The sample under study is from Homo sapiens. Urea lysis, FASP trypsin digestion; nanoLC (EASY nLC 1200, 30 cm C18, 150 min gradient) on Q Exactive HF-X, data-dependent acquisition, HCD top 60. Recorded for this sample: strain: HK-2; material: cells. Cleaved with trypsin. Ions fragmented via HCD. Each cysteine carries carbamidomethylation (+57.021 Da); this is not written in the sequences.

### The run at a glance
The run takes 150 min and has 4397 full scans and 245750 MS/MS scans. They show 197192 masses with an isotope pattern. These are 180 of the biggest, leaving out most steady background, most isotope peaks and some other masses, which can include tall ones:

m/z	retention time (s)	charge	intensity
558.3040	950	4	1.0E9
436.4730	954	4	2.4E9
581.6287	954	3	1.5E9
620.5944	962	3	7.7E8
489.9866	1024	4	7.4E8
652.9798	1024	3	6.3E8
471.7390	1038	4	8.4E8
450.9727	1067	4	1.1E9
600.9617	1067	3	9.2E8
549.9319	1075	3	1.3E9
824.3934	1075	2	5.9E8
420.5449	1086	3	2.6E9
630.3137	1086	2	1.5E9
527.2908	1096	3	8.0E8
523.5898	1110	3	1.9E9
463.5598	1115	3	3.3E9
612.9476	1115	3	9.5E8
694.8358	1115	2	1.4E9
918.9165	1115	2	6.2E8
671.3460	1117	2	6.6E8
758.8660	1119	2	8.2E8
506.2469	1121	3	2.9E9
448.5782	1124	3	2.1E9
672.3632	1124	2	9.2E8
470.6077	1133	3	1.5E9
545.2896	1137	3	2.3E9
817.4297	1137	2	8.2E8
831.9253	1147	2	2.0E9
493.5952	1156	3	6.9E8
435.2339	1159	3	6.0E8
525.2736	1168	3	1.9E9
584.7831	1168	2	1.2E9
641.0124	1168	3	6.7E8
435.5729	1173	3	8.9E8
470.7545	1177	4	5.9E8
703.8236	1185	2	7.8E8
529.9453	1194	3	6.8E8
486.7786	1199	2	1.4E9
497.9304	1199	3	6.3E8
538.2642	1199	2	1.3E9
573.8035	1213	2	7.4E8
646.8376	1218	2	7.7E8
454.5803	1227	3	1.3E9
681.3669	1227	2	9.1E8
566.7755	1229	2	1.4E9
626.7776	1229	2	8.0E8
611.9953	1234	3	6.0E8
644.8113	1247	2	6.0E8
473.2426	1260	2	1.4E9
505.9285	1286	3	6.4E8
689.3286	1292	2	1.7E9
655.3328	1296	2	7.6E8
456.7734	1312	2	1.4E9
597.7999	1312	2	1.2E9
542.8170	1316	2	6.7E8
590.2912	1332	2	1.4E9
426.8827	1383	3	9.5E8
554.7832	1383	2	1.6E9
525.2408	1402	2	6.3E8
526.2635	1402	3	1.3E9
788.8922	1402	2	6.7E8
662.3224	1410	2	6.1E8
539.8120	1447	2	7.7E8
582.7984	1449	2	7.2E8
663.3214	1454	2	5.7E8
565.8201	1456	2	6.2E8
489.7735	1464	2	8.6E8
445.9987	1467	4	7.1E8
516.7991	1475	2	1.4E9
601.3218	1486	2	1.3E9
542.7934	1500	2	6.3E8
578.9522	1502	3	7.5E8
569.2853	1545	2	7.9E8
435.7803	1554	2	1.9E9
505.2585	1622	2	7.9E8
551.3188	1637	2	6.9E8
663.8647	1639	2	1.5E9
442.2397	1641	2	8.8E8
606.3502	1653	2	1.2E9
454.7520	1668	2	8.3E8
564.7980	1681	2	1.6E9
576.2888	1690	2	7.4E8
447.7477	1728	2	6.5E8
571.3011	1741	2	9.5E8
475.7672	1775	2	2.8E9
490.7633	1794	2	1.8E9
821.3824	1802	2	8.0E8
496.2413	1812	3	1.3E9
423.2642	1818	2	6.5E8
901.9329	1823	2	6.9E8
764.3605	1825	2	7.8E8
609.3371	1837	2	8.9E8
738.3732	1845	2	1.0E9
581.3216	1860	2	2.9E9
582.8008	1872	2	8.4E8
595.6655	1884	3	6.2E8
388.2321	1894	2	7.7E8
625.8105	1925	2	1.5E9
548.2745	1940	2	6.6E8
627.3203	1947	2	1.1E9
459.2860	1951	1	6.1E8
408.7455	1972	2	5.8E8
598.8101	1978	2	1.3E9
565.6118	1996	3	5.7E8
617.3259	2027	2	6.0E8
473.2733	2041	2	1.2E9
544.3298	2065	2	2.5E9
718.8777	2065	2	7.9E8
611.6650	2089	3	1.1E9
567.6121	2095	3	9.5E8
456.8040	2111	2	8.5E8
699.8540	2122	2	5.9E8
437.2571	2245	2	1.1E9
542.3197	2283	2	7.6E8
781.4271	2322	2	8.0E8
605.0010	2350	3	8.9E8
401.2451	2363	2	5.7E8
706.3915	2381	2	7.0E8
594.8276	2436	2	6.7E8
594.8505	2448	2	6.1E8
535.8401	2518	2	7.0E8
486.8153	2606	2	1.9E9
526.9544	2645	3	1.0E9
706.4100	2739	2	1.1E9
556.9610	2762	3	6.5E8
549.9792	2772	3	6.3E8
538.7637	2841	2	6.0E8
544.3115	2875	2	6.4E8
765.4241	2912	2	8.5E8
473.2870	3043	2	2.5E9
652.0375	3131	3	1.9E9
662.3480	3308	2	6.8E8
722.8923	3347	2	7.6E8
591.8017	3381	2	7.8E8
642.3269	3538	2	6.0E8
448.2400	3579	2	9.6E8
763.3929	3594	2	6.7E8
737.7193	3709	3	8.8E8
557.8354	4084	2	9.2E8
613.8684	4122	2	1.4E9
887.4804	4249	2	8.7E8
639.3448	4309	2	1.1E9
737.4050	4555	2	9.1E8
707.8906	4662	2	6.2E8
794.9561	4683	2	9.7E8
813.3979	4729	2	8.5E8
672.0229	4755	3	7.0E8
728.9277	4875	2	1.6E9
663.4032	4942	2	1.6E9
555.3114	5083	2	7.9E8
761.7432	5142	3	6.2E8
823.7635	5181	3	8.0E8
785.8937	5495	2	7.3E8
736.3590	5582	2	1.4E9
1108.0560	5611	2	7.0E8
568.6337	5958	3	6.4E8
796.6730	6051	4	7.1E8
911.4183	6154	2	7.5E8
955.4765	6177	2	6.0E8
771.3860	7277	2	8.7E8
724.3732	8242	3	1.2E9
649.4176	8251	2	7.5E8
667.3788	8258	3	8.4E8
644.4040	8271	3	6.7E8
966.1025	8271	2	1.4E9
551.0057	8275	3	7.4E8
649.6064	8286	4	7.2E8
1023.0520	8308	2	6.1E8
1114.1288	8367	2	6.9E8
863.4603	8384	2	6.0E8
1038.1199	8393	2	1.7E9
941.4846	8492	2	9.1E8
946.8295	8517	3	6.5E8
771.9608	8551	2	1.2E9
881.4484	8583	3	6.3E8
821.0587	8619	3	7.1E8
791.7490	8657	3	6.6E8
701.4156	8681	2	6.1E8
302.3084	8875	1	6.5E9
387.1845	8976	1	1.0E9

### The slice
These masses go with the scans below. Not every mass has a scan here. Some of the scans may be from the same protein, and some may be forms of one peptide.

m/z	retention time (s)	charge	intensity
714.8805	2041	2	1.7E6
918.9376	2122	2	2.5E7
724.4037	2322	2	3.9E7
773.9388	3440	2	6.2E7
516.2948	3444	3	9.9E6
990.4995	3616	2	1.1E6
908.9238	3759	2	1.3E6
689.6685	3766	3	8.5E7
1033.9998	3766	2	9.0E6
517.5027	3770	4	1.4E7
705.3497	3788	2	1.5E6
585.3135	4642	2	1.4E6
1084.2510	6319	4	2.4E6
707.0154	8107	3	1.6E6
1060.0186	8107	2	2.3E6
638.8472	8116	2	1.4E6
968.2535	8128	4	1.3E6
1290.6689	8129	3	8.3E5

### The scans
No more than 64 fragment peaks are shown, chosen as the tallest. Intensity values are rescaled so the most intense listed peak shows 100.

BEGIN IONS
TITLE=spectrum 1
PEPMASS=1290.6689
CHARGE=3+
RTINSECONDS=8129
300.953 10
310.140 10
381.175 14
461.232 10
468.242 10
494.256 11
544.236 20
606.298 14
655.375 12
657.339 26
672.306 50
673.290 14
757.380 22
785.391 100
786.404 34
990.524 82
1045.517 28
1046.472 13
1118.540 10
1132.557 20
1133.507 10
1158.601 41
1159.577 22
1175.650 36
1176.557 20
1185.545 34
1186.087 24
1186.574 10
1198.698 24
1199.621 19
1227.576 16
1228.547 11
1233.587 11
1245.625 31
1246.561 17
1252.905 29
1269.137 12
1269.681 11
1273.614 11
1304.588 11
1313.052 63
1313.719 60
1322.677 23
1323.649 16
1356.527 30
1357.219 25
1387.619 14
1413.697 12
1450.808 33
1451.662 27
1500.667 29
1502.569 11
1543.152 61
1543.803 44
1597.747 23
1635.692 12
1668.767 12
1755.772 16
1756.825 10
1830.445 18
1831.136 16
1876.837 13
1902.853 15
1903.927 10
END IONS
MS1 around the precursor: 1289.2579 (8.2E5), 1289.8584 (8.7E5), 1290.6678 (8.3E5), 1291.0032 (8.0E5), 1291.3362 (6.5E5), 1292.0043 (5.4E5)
Peak assignments: {"606.298": "y6+", "990.524": "y10+", "1175.650": "y12+ +GK", "1322.677": "y13+ +F", "1830.445": "y35++", "494.256": "b5+", "657.339": "b6+ +Y", "785.391": "b7+ +Q", "1045.517": "b9+ +PY", "1158.601": "b10+ +L", "1245.625": "b11+ +S", "310.140": "PPD internal", "672.306": "PPDAYQ internal"}
Assignment: IPPDAYQPYLSPGTPQLEFSAFGAFGKPSSLSTAEAK (0.90)
Source protein: Mitotic interactor and substrate of PLK1 (MISP, Q8IVT2)

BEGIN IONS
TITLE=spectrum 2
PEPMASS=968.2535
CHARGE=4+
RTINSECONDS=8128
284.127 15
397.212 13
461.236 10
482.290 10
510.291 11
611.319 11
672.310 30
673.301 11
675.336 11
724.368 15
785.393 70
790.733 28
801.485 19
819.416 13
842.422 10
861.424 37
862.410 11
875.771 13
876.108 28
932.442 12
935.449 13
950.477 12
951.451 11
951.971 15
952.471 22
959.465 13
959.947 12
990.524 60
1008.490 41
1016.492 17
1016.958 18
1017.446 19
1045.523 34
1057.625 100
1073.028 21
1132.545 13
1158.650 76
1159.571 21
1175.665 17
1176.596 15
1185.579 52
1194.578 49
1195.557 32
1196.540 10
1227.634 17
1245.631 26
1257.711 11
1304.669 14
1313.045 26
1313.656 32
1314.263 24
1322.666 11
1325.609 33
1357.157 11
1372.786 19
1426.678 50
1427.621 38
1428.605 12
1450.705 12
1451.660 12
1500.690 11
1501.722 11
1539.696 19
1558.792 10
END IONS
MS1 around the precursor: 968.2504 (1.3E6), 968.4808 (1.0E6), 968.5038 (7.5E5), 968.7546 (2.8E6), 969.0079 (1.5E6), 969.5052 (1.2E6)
Same neutral mass as scan 1, at another charge and at about the same time. The peaks in common include that scan's b7+, b11+, y10+ and y13+.
Peak assignments: {"990.524": "y10+", "1322.666": "y13+ +FGK", "951.971": "y19++", "1016.492": "y20++ +E", "1073.028": "y21++ +L", "1185.579": "y23++ +PQ", "790.733": "y23+++", "875.771": "y26+++ +PGT", "785.393": "b7+", "1245.631": "b11+", "1304.669": "y13-H2O+", "1176.596": "y23-H2O++", "1227.634": "y24-NH3++", "1325.609": "b12-NH3+", "461.236": "PYLS internal", "876.108": "y26+++ iso1", "952.471": "y19++ iso1"}
Assignment: IPPDAYQPYLSPGTPQLEFSAFGAFGKPSSLSTAEAK (0.60); none of these (0.40)
Source protein: Mitotic interactor and substrate of PLK1 (MISP, Q8IVT2), if the peptide is right

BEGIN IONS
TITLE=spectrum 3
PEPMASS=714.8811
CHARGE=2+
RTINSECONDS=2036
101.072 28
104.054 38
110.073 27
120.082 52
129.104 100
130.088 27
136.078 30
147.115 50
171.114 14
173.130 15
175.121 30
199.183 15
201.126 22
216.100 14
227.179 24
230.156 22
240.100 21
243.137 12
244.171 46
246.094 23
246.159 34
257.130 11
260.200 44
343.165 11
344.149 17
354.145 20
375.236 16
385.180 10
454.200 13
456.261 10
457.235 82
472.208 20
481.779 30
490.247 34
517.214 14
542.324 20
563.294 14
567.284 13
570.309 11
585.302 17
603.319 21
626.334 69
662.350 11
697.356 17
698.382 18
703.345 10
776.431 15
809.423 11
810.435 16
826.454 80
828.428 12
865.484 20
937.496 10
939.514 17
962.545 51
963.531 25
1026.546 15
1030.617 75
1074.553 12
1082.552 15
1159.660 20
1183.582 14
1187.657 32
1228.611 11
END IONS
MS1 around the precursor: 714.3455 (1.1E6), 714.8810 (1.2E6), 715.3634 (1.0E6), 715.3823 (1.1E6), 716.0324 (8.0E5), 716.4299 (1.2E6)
Peak assignments: {"175.121": "y1+ +R", "246.159": "y2+ +A", "626.334": "y6+", "826.454": "y8+ +LS", "939.514": "y9+ +I", "1026.546": "y10+ +S", "1228.611": "y12+ +SD", "201.126": "b2+ +LS", "1183.582": "b12+", "809.423": "y8-NH3+", "385.180": "b4-H2O+", "472.208": "b5-H2O+", "585.302": "b6-H2O+", "698.382": "b7-H2O+", "173.130": "a2+"}
Assignment: LSSDSILSPAPDAR (0.99)
Source protein: Mitotic interactor and substrate of PLK1 (MISP, Q8IVT2)

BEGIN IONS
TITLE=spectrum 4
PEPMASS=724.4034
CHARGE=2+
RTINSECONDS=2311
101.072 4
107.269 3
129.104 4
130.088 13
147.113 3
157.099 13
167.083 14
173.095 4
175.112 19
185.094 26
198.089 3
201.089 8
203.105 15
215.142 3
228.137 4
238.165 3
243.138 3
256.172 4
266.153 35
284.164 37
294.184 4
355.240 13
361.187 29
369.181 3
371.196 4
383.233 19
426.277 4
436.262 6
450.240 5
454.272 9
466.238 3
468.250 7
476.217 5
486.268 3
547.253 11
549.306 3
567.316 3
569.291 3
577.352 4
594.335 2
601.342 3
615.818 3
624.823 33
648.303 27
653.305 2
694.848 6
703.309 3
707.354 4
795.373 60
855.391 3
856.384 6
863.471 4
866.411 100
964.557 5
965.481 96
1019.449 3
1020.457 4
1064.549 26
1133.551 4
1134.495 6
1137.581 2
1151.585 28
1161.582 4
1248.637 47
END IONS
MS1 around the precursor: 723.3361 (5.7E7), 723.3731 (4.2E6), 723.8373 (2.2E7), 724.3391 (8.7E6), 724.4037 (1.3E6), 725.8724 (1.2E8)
Peak assignments: -
Assignment: none found

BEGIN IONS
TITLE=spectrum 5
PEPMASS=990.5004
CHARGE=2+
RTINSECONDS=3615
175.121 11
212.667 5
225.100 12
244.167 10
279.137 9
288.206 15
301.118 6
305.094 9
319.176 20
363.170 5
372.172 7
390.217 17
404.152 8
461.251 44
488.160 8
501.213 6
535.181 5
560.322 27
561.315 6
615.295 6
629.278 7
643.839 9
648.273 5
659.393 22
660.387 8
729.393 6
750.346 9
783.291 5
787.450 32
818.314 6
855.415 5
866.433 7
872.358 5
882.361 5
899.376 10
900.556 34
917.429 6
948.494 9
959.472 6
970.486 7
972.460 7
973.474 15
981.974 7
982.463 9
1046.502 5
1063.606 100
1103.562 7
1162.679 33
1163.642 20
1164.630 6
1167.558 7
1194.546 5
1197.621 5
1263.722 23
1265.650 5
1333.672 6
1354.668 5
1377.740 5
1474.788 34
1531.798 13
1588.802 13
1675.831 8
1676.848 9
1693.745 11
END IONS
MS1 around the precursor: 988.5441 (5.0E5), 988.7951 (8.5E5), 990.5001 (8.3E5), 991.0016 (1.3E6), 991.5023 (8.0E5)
Peak assignments: {"175.121": "y1+ +R", "319.176": "y3+ +GS", "390.217": "y4+ +A", "461.251": "y5+ +A", "560.322": "y6+ +V", "659.393": "y7+ +V", "787.450": "y8+ +Q", "1063.606": "y10+ +YL", "1162.679": "y11+ +V", "1263.722": "y12+ +T", "1377.740": "y13+ +N", "1474.788": "y14+ +P", "1531.798": "y15+ +G", "305.094": "b3+ +SGC", "818.314": "b9+", "729.393": "y14-NH3++", "488.160": "b6-H2O+", "899.376": "b10-H2O+", "981.974": "precursor-NH3++"}
Assignment: SGCSGGPNTVYLQVVAAGSR (0.99)
Source protein: Zinc phosphodiesterase ELAC protein 2 (ELAC2, Q9BQ52)

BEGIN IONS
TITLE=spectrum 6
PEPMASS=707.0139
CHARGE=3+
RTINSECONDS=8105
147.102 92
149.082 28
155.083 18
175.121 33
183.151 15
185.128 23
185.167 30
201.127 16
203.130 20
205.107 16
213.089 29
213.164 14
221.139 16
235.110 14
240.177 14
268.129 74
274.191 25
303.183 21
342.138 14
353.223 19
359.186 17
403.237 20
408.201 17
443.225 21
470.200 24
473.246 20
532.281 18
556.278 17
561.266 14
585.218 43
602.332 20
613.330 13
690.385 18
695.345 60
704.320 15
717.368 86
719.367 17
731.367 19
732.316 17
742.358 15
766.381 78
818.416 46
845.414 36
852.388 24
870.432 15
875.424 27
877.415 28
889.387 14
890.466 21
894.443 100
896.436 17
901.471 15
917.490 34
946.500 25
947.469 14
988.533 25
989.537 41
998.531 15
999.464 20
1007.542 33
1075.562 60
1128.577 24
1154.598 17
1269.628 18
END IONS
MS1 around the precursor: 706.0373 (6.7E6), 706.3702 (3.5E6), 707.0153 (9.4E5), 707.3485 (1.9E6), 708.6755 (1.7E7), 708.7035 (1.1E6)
Peak assignments: {"175.121": "y1+ +R", "274.191": "y2+ +V", "403.237": "y3+ +E", "532.281": "y4+ +E", "695.345": "y5+ +Y", "766.381": "y6+ +A", "894.443": "y7+ +Q", "1154.598": "y9+ +FI", "1269.628": "y10+ +D", "268.129": "b3+ +[Acetyl]-AGP", "877.415": "y7-NH3+"}
Assignment: [Acetyl]-AGPLPDEQDFIQAYEEVR (0.99)
Source protein: Isoform 9 of Plectin (PLEC, Q15149-9)

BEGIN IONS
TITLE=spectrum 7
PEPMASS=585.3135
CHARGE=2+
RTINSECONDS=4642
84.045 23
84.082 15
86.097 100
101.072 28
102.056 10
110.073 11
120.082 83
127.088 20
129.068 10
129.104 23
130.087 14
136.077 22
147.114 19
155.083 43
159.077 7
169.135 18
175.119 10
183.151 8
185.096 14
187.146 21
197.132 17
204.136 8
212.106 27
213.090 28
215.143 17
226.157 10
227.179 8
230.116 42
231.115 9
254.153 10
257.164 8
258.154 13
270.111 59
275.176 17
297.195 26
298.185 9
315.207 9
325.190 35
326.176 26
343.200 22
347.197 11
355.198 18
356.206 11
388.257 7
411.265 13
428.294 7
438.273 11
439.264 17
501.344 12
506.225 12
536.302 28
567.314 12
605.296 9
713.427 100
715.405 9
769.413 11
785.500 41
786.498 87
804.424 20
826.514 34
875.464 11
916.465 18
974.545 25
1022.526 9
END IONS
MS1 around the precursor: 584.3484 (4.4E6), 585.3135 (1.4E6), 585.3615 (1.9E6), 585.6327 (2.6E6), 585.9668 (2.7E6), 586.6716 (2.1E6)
Peak assignments: {"147.114": "y1+ +K", "204.136": "y2+ +G", "916.465": "y8+", "155.083": "b2+ +GP", "254.153": "b3+ +V", "129.104": "y1-H2O+", "130.087": "y1-NH3+", "127.088": "a2+", "226.157": "a3+", "84.082": "K-NH3 immonium", "120.082": "F immonium"}
Assignment: GPVFSFTMVGK (0.45); none of these (0.55)
Source protein: Lanosterol 14-alpha demethylase (CYP51A1, Q16850), if the peptide is right

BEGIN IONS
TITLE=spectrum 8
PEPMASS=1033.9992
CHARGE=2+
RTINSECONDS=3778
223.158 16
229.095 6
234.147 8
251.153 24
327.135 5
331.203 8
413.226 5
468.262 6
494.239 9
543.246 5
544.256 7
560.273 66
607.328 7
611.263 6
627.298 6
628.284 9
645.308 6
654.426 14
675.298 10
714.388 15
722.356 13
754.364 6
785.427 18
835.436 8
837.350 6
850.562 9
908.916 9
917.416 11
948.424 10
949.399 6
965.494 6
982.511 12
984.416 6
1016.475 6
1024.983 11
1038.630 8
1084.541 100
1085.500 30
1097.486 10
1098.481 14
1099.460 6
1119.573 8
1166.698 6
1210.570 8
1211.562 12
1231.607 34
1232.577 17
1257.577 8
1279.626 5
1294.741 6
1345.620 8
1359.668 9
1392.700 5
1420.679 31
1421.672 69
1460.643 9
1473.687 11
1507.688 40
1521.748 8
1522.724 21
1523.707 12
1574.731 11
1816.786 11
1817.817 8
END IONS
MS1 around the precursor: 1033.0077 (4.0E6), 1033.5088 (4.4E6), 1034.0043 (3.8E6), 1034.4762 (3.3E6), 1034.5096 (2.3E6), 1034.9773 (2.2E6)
Peak assignments: {"234.147": "y2+ +SK", "560.273": "y5+ +PND", "675.298": "y6+ +D", "948.424": "y8+ +CI", "1085.500": "y9+ +H", "543.246": "y9++", "1345.620": "y11+ +LF", "1460.643": "y12+ +D", "1816.786": "y15+ +NEI", "908.916": "y15++", "251.153": "b2+ +HL", "494.239": "b4+ +NE", "607.328": "b5+ +I", "722.356": "b6+ +D", "835.436": "b7+ +L", "982.511": "b8+ +F", "1119.573": "b9+ +H", "1279.626": "b10+ +C", "1392.700": "b11+ +I", "1507.688": "b12+ +D", "754.364": "b12++", "917.416": "b15++ +PND", "965.494": "b8-NH3+", "223.158": "a2+", "1024.983": "precursor-H2O++", "327.135": "DPN internal"}
Assignment: HLNEIDLFHCIDPNDSK (0.99)
Source protein: Prostaglandin E synthase 3 (PTGES3, Q15185)

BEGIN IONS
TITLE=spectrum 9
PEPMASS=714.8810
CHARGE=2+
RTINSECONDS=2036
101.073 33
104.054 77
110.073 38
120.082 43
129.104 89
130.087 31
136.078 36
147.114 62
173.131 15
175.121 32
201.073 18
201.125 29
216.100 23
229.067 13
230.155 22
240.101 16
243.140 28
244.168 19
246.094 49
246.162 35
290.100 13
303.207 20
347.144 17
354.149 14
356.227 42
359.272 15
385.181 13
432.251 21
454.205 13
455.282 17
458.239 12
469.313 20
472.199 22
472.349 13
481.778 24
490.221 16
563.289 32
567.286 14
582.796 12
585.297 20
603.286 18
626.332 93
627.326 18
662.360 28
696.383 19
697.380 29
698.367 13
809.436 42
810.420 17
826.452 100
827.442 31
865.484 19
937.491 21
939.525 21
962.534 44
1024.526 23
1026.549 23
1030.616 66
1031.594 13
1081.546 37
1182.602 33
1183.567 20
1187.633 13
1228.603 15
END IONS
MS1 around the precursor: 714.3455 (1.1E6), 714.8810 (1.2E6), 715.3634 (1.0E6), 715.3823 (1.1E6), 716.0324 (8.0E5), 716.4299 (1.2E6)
Same precursor as scan 3 and at about the same time. Recurring here: scan 3's b12+, y1+, y2+, y6+, y8+, y9+, y10+ and y12+.
Peak assignments: {"175.121": "y1+ +R", "246.162": "y2+ +A", "458.239": "y4+ +PD", "626.332": "y6+ +PA", "826.452": "y8+ +LS", "939.525": "y9+ +I", "1026.549": "y10+ +S", "1228.603": "y12+ +SD", "201.125": "b2+ +LS", "490.221": "b5+ +SDS", "1183.567": "b12+", "809.436": "y8-NH3+", "385.181": "b4-H2O+", "472.199": "b5-H2O+", "585.297": "b6-H2O+", "698.367": "b7-H2O+", "173.131": "a2+", "290.100": "SSD internal"}
Assignment: LSSDSILSPAPDAR (0.99)
Source protein: Mitotic interactor and substrate of PLK1 (MISP, Q8IVT2)

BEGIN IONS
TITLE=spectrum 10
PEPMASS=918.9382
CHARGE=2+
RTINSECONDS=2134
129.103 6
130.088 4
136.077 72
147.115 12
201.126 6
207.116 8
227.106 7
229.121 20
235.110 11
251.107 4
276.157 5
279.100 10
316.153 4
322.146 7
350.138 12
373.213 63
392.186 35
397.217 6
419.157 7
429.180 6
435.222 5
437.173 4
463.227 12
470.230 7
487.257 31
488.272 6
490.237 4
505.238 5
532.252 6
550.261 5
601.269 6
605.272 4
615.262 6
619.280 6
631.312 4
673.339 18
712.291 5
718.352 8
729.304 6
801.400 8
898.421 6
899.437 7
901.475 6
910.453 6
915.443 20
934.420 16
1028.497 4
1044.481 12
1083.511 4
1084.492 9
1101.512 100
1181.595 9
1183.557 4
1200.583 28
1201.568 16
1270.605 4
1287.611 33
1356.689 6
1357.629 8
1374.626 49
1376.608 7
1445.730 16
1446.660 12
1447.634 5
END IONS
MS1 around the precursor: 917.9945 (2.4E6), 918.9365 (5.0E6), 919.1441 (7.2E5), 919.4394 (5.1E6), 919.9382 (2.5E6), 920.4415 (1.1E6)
Peak assignments: {"1101.512": "y9+", "1200.583": "y10+ +V", "1287.611": "y11+ +S", "229.121": "b2+ +DL", "550.261": "b5+ +ASY", "1083.511": "y9-H2O+", "1084.492": "y9-NH3+", "1183.557": "y10-NH3+", "532.252": "b5-H2O+", "619.280": "b6-H2O+", "718.352": "b7-H2O+", "201.126": "a2+", "322.146": "ASY internal", "136.077": "Y immonium"}
Assignment: DLASYSVVM[Oxidation]VDEAHER (0.80); none of these (0.20)
Source protein: Pre-mRNA-splicing factor ATP-dependent RNA helicase DHX16 (DHX16, O60231), if the peptide is right

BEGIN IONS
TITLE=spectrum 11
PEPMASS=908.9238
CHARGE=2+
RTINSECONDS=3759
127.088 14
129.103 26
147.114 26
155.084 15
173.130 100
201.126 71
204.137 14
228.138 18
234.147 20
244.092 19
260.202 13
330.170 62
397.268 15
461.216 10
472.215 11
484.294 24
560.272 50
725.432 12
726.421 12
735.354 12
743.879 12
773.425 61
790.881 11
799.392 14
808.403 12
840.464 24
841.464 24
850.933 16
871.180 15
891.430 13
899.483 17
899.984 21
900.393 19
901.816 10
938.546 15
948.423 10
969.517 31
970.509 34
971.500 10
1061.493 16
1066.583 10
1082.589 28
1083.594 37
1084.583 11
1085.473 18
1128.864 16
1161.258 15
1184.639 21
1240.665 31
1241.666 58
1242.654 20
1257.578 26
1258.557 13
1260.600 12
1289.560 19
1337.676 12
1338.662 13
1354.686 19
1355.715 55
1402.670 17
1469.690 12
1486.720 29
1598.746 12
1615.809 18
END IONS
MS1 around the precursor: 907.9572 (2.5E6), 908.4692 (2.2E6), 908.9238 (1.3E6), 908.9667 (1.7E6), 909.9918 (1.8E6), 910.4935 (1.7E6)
Relative to scan 8, the neutral mass is about 250.15 Da lighter. The peaks in common include scan 8's y2+, y5+ and y8+. Shifted by that mass: that scan's b4+ to 244.092 (b2+ here), b6+ to 472.215 (b4+ here).
Peak assignments: {"147.114": "y1+ +K", "234.147": "y2+ +S", "560.272": "y5+ +PND", "948.423": "y8+ +CID", "1085.473": "y9+ +H", "244.092": "b2+ +NE", "472.215": "b4+ +ID", "1257.578": "b10+", "129.103": "y1-H2O+", "900.393": "precursor-NH3++"}
Assignment: NEIDLFHCIDPNDSK (0.70); none of these (0.30)
Source protein: Prostaglandin E synthase 3 (PTGES3, Q15185), if the peptide is right

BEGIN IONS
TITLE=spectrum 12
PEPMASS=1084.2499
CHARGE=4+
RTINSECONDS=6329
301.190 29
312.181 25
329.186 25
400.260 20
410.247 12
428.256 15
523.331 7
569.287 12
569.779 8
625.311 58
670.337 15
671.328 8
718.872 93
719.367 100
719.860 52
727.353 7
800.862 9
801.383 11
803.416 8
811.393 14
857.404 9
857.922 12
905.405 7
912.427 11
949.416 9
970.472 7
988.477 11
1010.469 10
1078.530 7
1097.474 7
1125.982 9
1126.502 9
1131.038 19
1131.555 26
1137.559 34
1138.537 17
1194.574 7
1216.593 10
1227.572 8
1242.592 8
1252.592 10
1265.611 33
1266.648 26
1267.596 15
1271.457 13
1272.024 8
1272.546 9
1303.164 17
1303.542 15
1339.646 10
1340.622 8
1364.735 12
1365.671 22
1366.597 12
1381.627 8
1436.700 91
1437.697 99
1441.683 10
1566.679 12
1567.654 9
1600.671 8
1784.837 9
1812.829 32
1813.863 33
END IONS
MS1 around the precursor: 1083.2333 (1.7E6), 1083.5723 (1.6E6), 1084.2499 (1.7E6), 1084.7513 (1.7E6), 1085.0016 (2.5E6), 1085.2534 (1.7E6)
Peak assignments: {"312.181": "y2+ +HR", "625.311": "y5+ +PTD", "811.393": "y6+ +W", "912.427": "y7+ +T", "1137.559": "y9+ +PQ", "569.287": "y9++", "1381.627": "y11+ +DE", "1566.679": "y13+ +GQ", "905.405": "y15++ +GW", "1097.474": "y19++", "1125.982": "y20++ +G", "329.186": "b4+", "428.256": "b5+ +V", "410.247": "b5-H2O+", "523.331": "b6-H2O+", "301.190": "a4+", "400.260": "a5+"}
Assignment: GTGLVLDGDTSYTYHLVCMGPEASGWGQDEPQTWPTDHR (0.90)
Source protein: Mitotic interactor and substrate of PLK1 (MISP, Q8IVT2)

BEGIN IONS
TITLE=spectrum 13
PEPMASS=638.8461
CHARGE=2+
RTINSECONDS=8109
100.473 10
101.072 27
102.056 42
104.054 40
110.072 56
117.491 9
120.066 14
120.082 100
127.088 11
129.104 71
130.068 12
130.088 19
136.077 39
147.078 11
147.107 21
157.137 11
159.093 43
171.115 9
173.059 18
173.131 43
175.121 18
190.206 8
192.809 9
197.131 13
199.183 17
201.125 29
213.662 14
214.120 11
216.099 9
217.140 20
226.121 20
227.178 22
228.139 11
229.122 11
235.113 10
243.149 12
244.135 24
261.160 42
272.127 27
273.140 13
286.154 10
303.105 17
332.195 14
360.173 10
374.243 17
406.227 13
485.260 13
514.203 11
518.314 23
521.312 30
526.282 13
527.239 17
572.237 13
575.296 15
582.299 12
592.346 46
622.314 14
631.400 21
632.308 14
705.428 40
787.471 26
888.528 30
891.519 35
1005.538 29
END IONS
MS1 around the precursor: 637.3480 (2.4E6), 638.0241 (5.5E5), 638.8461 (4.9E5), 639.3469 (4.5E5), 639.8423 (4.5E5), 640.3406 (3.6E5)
Peak assignments: {"261.160": "y2+ +NK", "374.243": "y3+ +L", "521.312": "y4+ +F", "592.346": "y5+ +A", "705.428": "y6+ +L", "891.519": "y7+ +W", "1005.538": "y8+ +N", "173.059": "b2+ +DG", "272.127": "b3+ +V", "572.237": "b5+ +NW", "129.104": "y1-H2O+", "130.088": "y1-NH3+", "243.149": "y2-H2O+", "244.135": "a3+", "120.082": "F immonium", "159.093": "W immonium"}
Assignment: DGVNWLAFLNK (0.99)
Source protein: TATA-binding protein-associated factor 172 (BTAF1, O14981)

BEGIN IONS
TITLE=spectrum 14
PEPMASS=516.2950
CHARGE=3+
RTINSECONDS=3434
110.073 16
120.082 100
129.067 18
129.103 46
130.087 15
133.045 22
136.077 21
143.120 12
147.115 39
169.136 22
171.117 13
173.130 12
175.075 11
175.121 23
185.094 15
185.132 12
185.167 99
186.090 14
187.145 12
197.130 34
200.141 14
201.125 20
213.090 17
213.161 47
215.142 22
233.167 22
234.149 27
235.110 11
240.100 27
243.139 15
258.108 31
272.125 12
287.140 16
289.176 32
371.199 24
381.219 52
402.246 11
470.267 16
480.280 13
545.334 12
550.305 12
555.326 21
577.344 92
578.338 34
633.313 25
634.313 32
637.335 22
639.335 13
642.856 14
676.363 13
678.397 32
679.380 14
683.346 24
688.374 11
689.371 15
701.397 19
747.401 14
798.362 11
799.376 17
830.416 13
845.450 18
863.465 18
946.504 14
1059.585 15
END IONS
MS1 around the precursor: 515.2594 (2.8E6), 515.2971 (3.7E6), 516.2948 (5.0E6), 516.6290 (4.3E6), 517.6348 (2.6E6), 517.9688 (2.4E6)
Peak assignments: {"147.115": "y1+ +K", "234.149": "y2+ +S", "381.219": "y3+ +F", "480.280": "y4+ +V", "577.344": "y5+ +P", "289.176": "y5++", "678.397": "y6+ +T", "863.465": "y8+ +GQ", "213.161": "b2+ +VL", "470.267": "b4+ +EQ", "129.103": "y1-H2O+", "130.087": "y1-NH3+", "845.450": "y8-H2O+", "946.504": "y9-H2O+", "1059.585": "y10-H2O+", "185.167": "a2+", "287.140": "TGQ internal", "371.199": "LEQ internal", "120.082": "F immonium"}
Assignment: VLEQLTGQTPVFSK (0.99)
Source protein: Large ribosomal subunit protein uL5 (RPL11, P62913)

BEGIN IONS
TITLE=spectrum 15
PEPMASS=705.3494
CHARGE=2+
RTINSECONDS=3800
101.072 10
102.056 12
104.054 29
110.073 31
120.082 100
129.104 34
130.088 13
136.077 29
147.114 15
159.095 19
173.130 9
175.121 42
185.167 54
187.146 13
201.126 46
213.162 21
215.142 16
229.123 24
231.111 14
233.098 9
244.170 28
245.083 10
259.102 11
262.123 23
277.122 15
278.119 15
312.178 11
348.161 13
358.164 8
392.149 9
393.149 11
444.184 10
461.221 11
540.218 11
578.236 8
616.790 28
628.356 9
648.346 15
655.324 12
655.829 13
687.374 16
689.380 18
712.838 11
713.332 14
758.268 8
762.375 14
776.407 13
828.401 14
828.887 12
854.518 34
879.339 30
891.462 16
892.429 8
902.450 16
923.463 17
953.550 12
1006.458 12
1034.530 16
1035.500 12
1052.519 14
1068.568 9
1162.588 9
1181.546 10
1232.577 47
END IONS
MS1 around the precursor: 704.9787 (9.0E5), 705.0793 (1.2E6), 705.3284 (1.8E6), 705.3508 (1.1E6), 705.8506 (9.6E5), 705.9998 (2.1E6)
Peak assignments: {"175.121": "y1+ +R", "648.346": "y5+", "776.407": "y6+ +Q", "923.463": "y7+ +F", "1052.519": "y8+ +E", "1181.546": "y9+ +E", "229.123": "b2+ +DL", "358.164": "b3+ +E", "1035.500": "y8-NH3+", "201.126": "a2+", "101.072": "Q immonium", "102.056": "E immonium", "120.082": "F immonium"}
Assignment: DLEEFQTCLVR (0.99)
Source protein: Zinc phosphodiesterase ELAC protein 2 (ELAC2, Q9BQ52)

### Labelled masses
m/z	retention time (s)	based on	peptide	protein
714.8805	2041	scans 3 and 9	LSSDSILSPAPDAR	MISP
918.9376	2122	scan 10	DLASYSVVM[Oxidation]VDEAHER (uncertain)	DHX16, if the peptide is right
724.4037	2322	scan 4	unassigned	-
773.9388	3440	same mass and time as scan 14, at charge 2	VLEQLTGQTPVFSK	RPL11
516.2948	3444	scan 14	VLEQLTGQTPVFSK	RPL11
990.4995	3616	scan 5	SGCSGGPNTVYLQVVAAGSR	ELAC2
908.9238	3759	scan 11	NEIDLFHCIDPNDSK (uncertain)	PTGES3, if the peptide is right
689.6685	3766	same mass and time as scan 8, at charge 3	HLNEIDLFHCIDPNDSK	PTGES3
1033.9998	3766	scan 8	HLNEIDLFHCIDPNDSK	PTGES3
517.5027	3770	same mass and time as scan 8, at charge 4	HLNEIDLFHCIDPNDSK	PTGES3
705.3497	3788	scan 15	DLEEFQTCLVR	ELAC2
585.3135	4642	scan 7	GPVFSFTMVGK (only a guess)	CYP51A1, if the peptide is right
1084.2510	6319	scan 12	GTGLVLDGDTSYTYHLVCMGPEASGWGQDEPQTWPTDHR	MISP
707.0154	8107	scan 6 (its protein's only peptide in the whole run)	[Acetyl]-AGPLPDEQDFIQAYEEVR	PLEC (rests on one peptide)
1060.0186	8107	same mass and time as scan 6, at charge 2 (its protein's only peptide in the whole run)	[Acetyl]-AGPLPDEQDFIQAYEEVR	PLEC (rests on one peptide)
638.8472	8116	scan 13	DGVNWLAFLNK	BTAF1
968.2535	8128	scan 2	IPPDAYQPYLSPGTPQLEFSAFGAFGKPSSLSTAEAK (uncertain)	MISP, if the peptide is right
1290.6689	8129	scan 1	IPPDAYQPYLSPGTPQLEFSAFGAFGKPSSLSTAEAK	MISP

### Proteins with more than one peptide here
- Scans 1, 3, 9 and 12: 3 peptides of Mitotic interactor and substrate of PLK1 (MISP, Q8IVT2). These scans cover residues 18-56, 393-406 and 420-456 of its 679 residues. Scan 2 may belong here too.
- Scans 5 and 15: 2 peptides of Zinc phosphodiesterase ELAC protein 2 (ELAC2, Q9BQ52). These scans cover residues 49-68 and 633-643 of its 826 residues.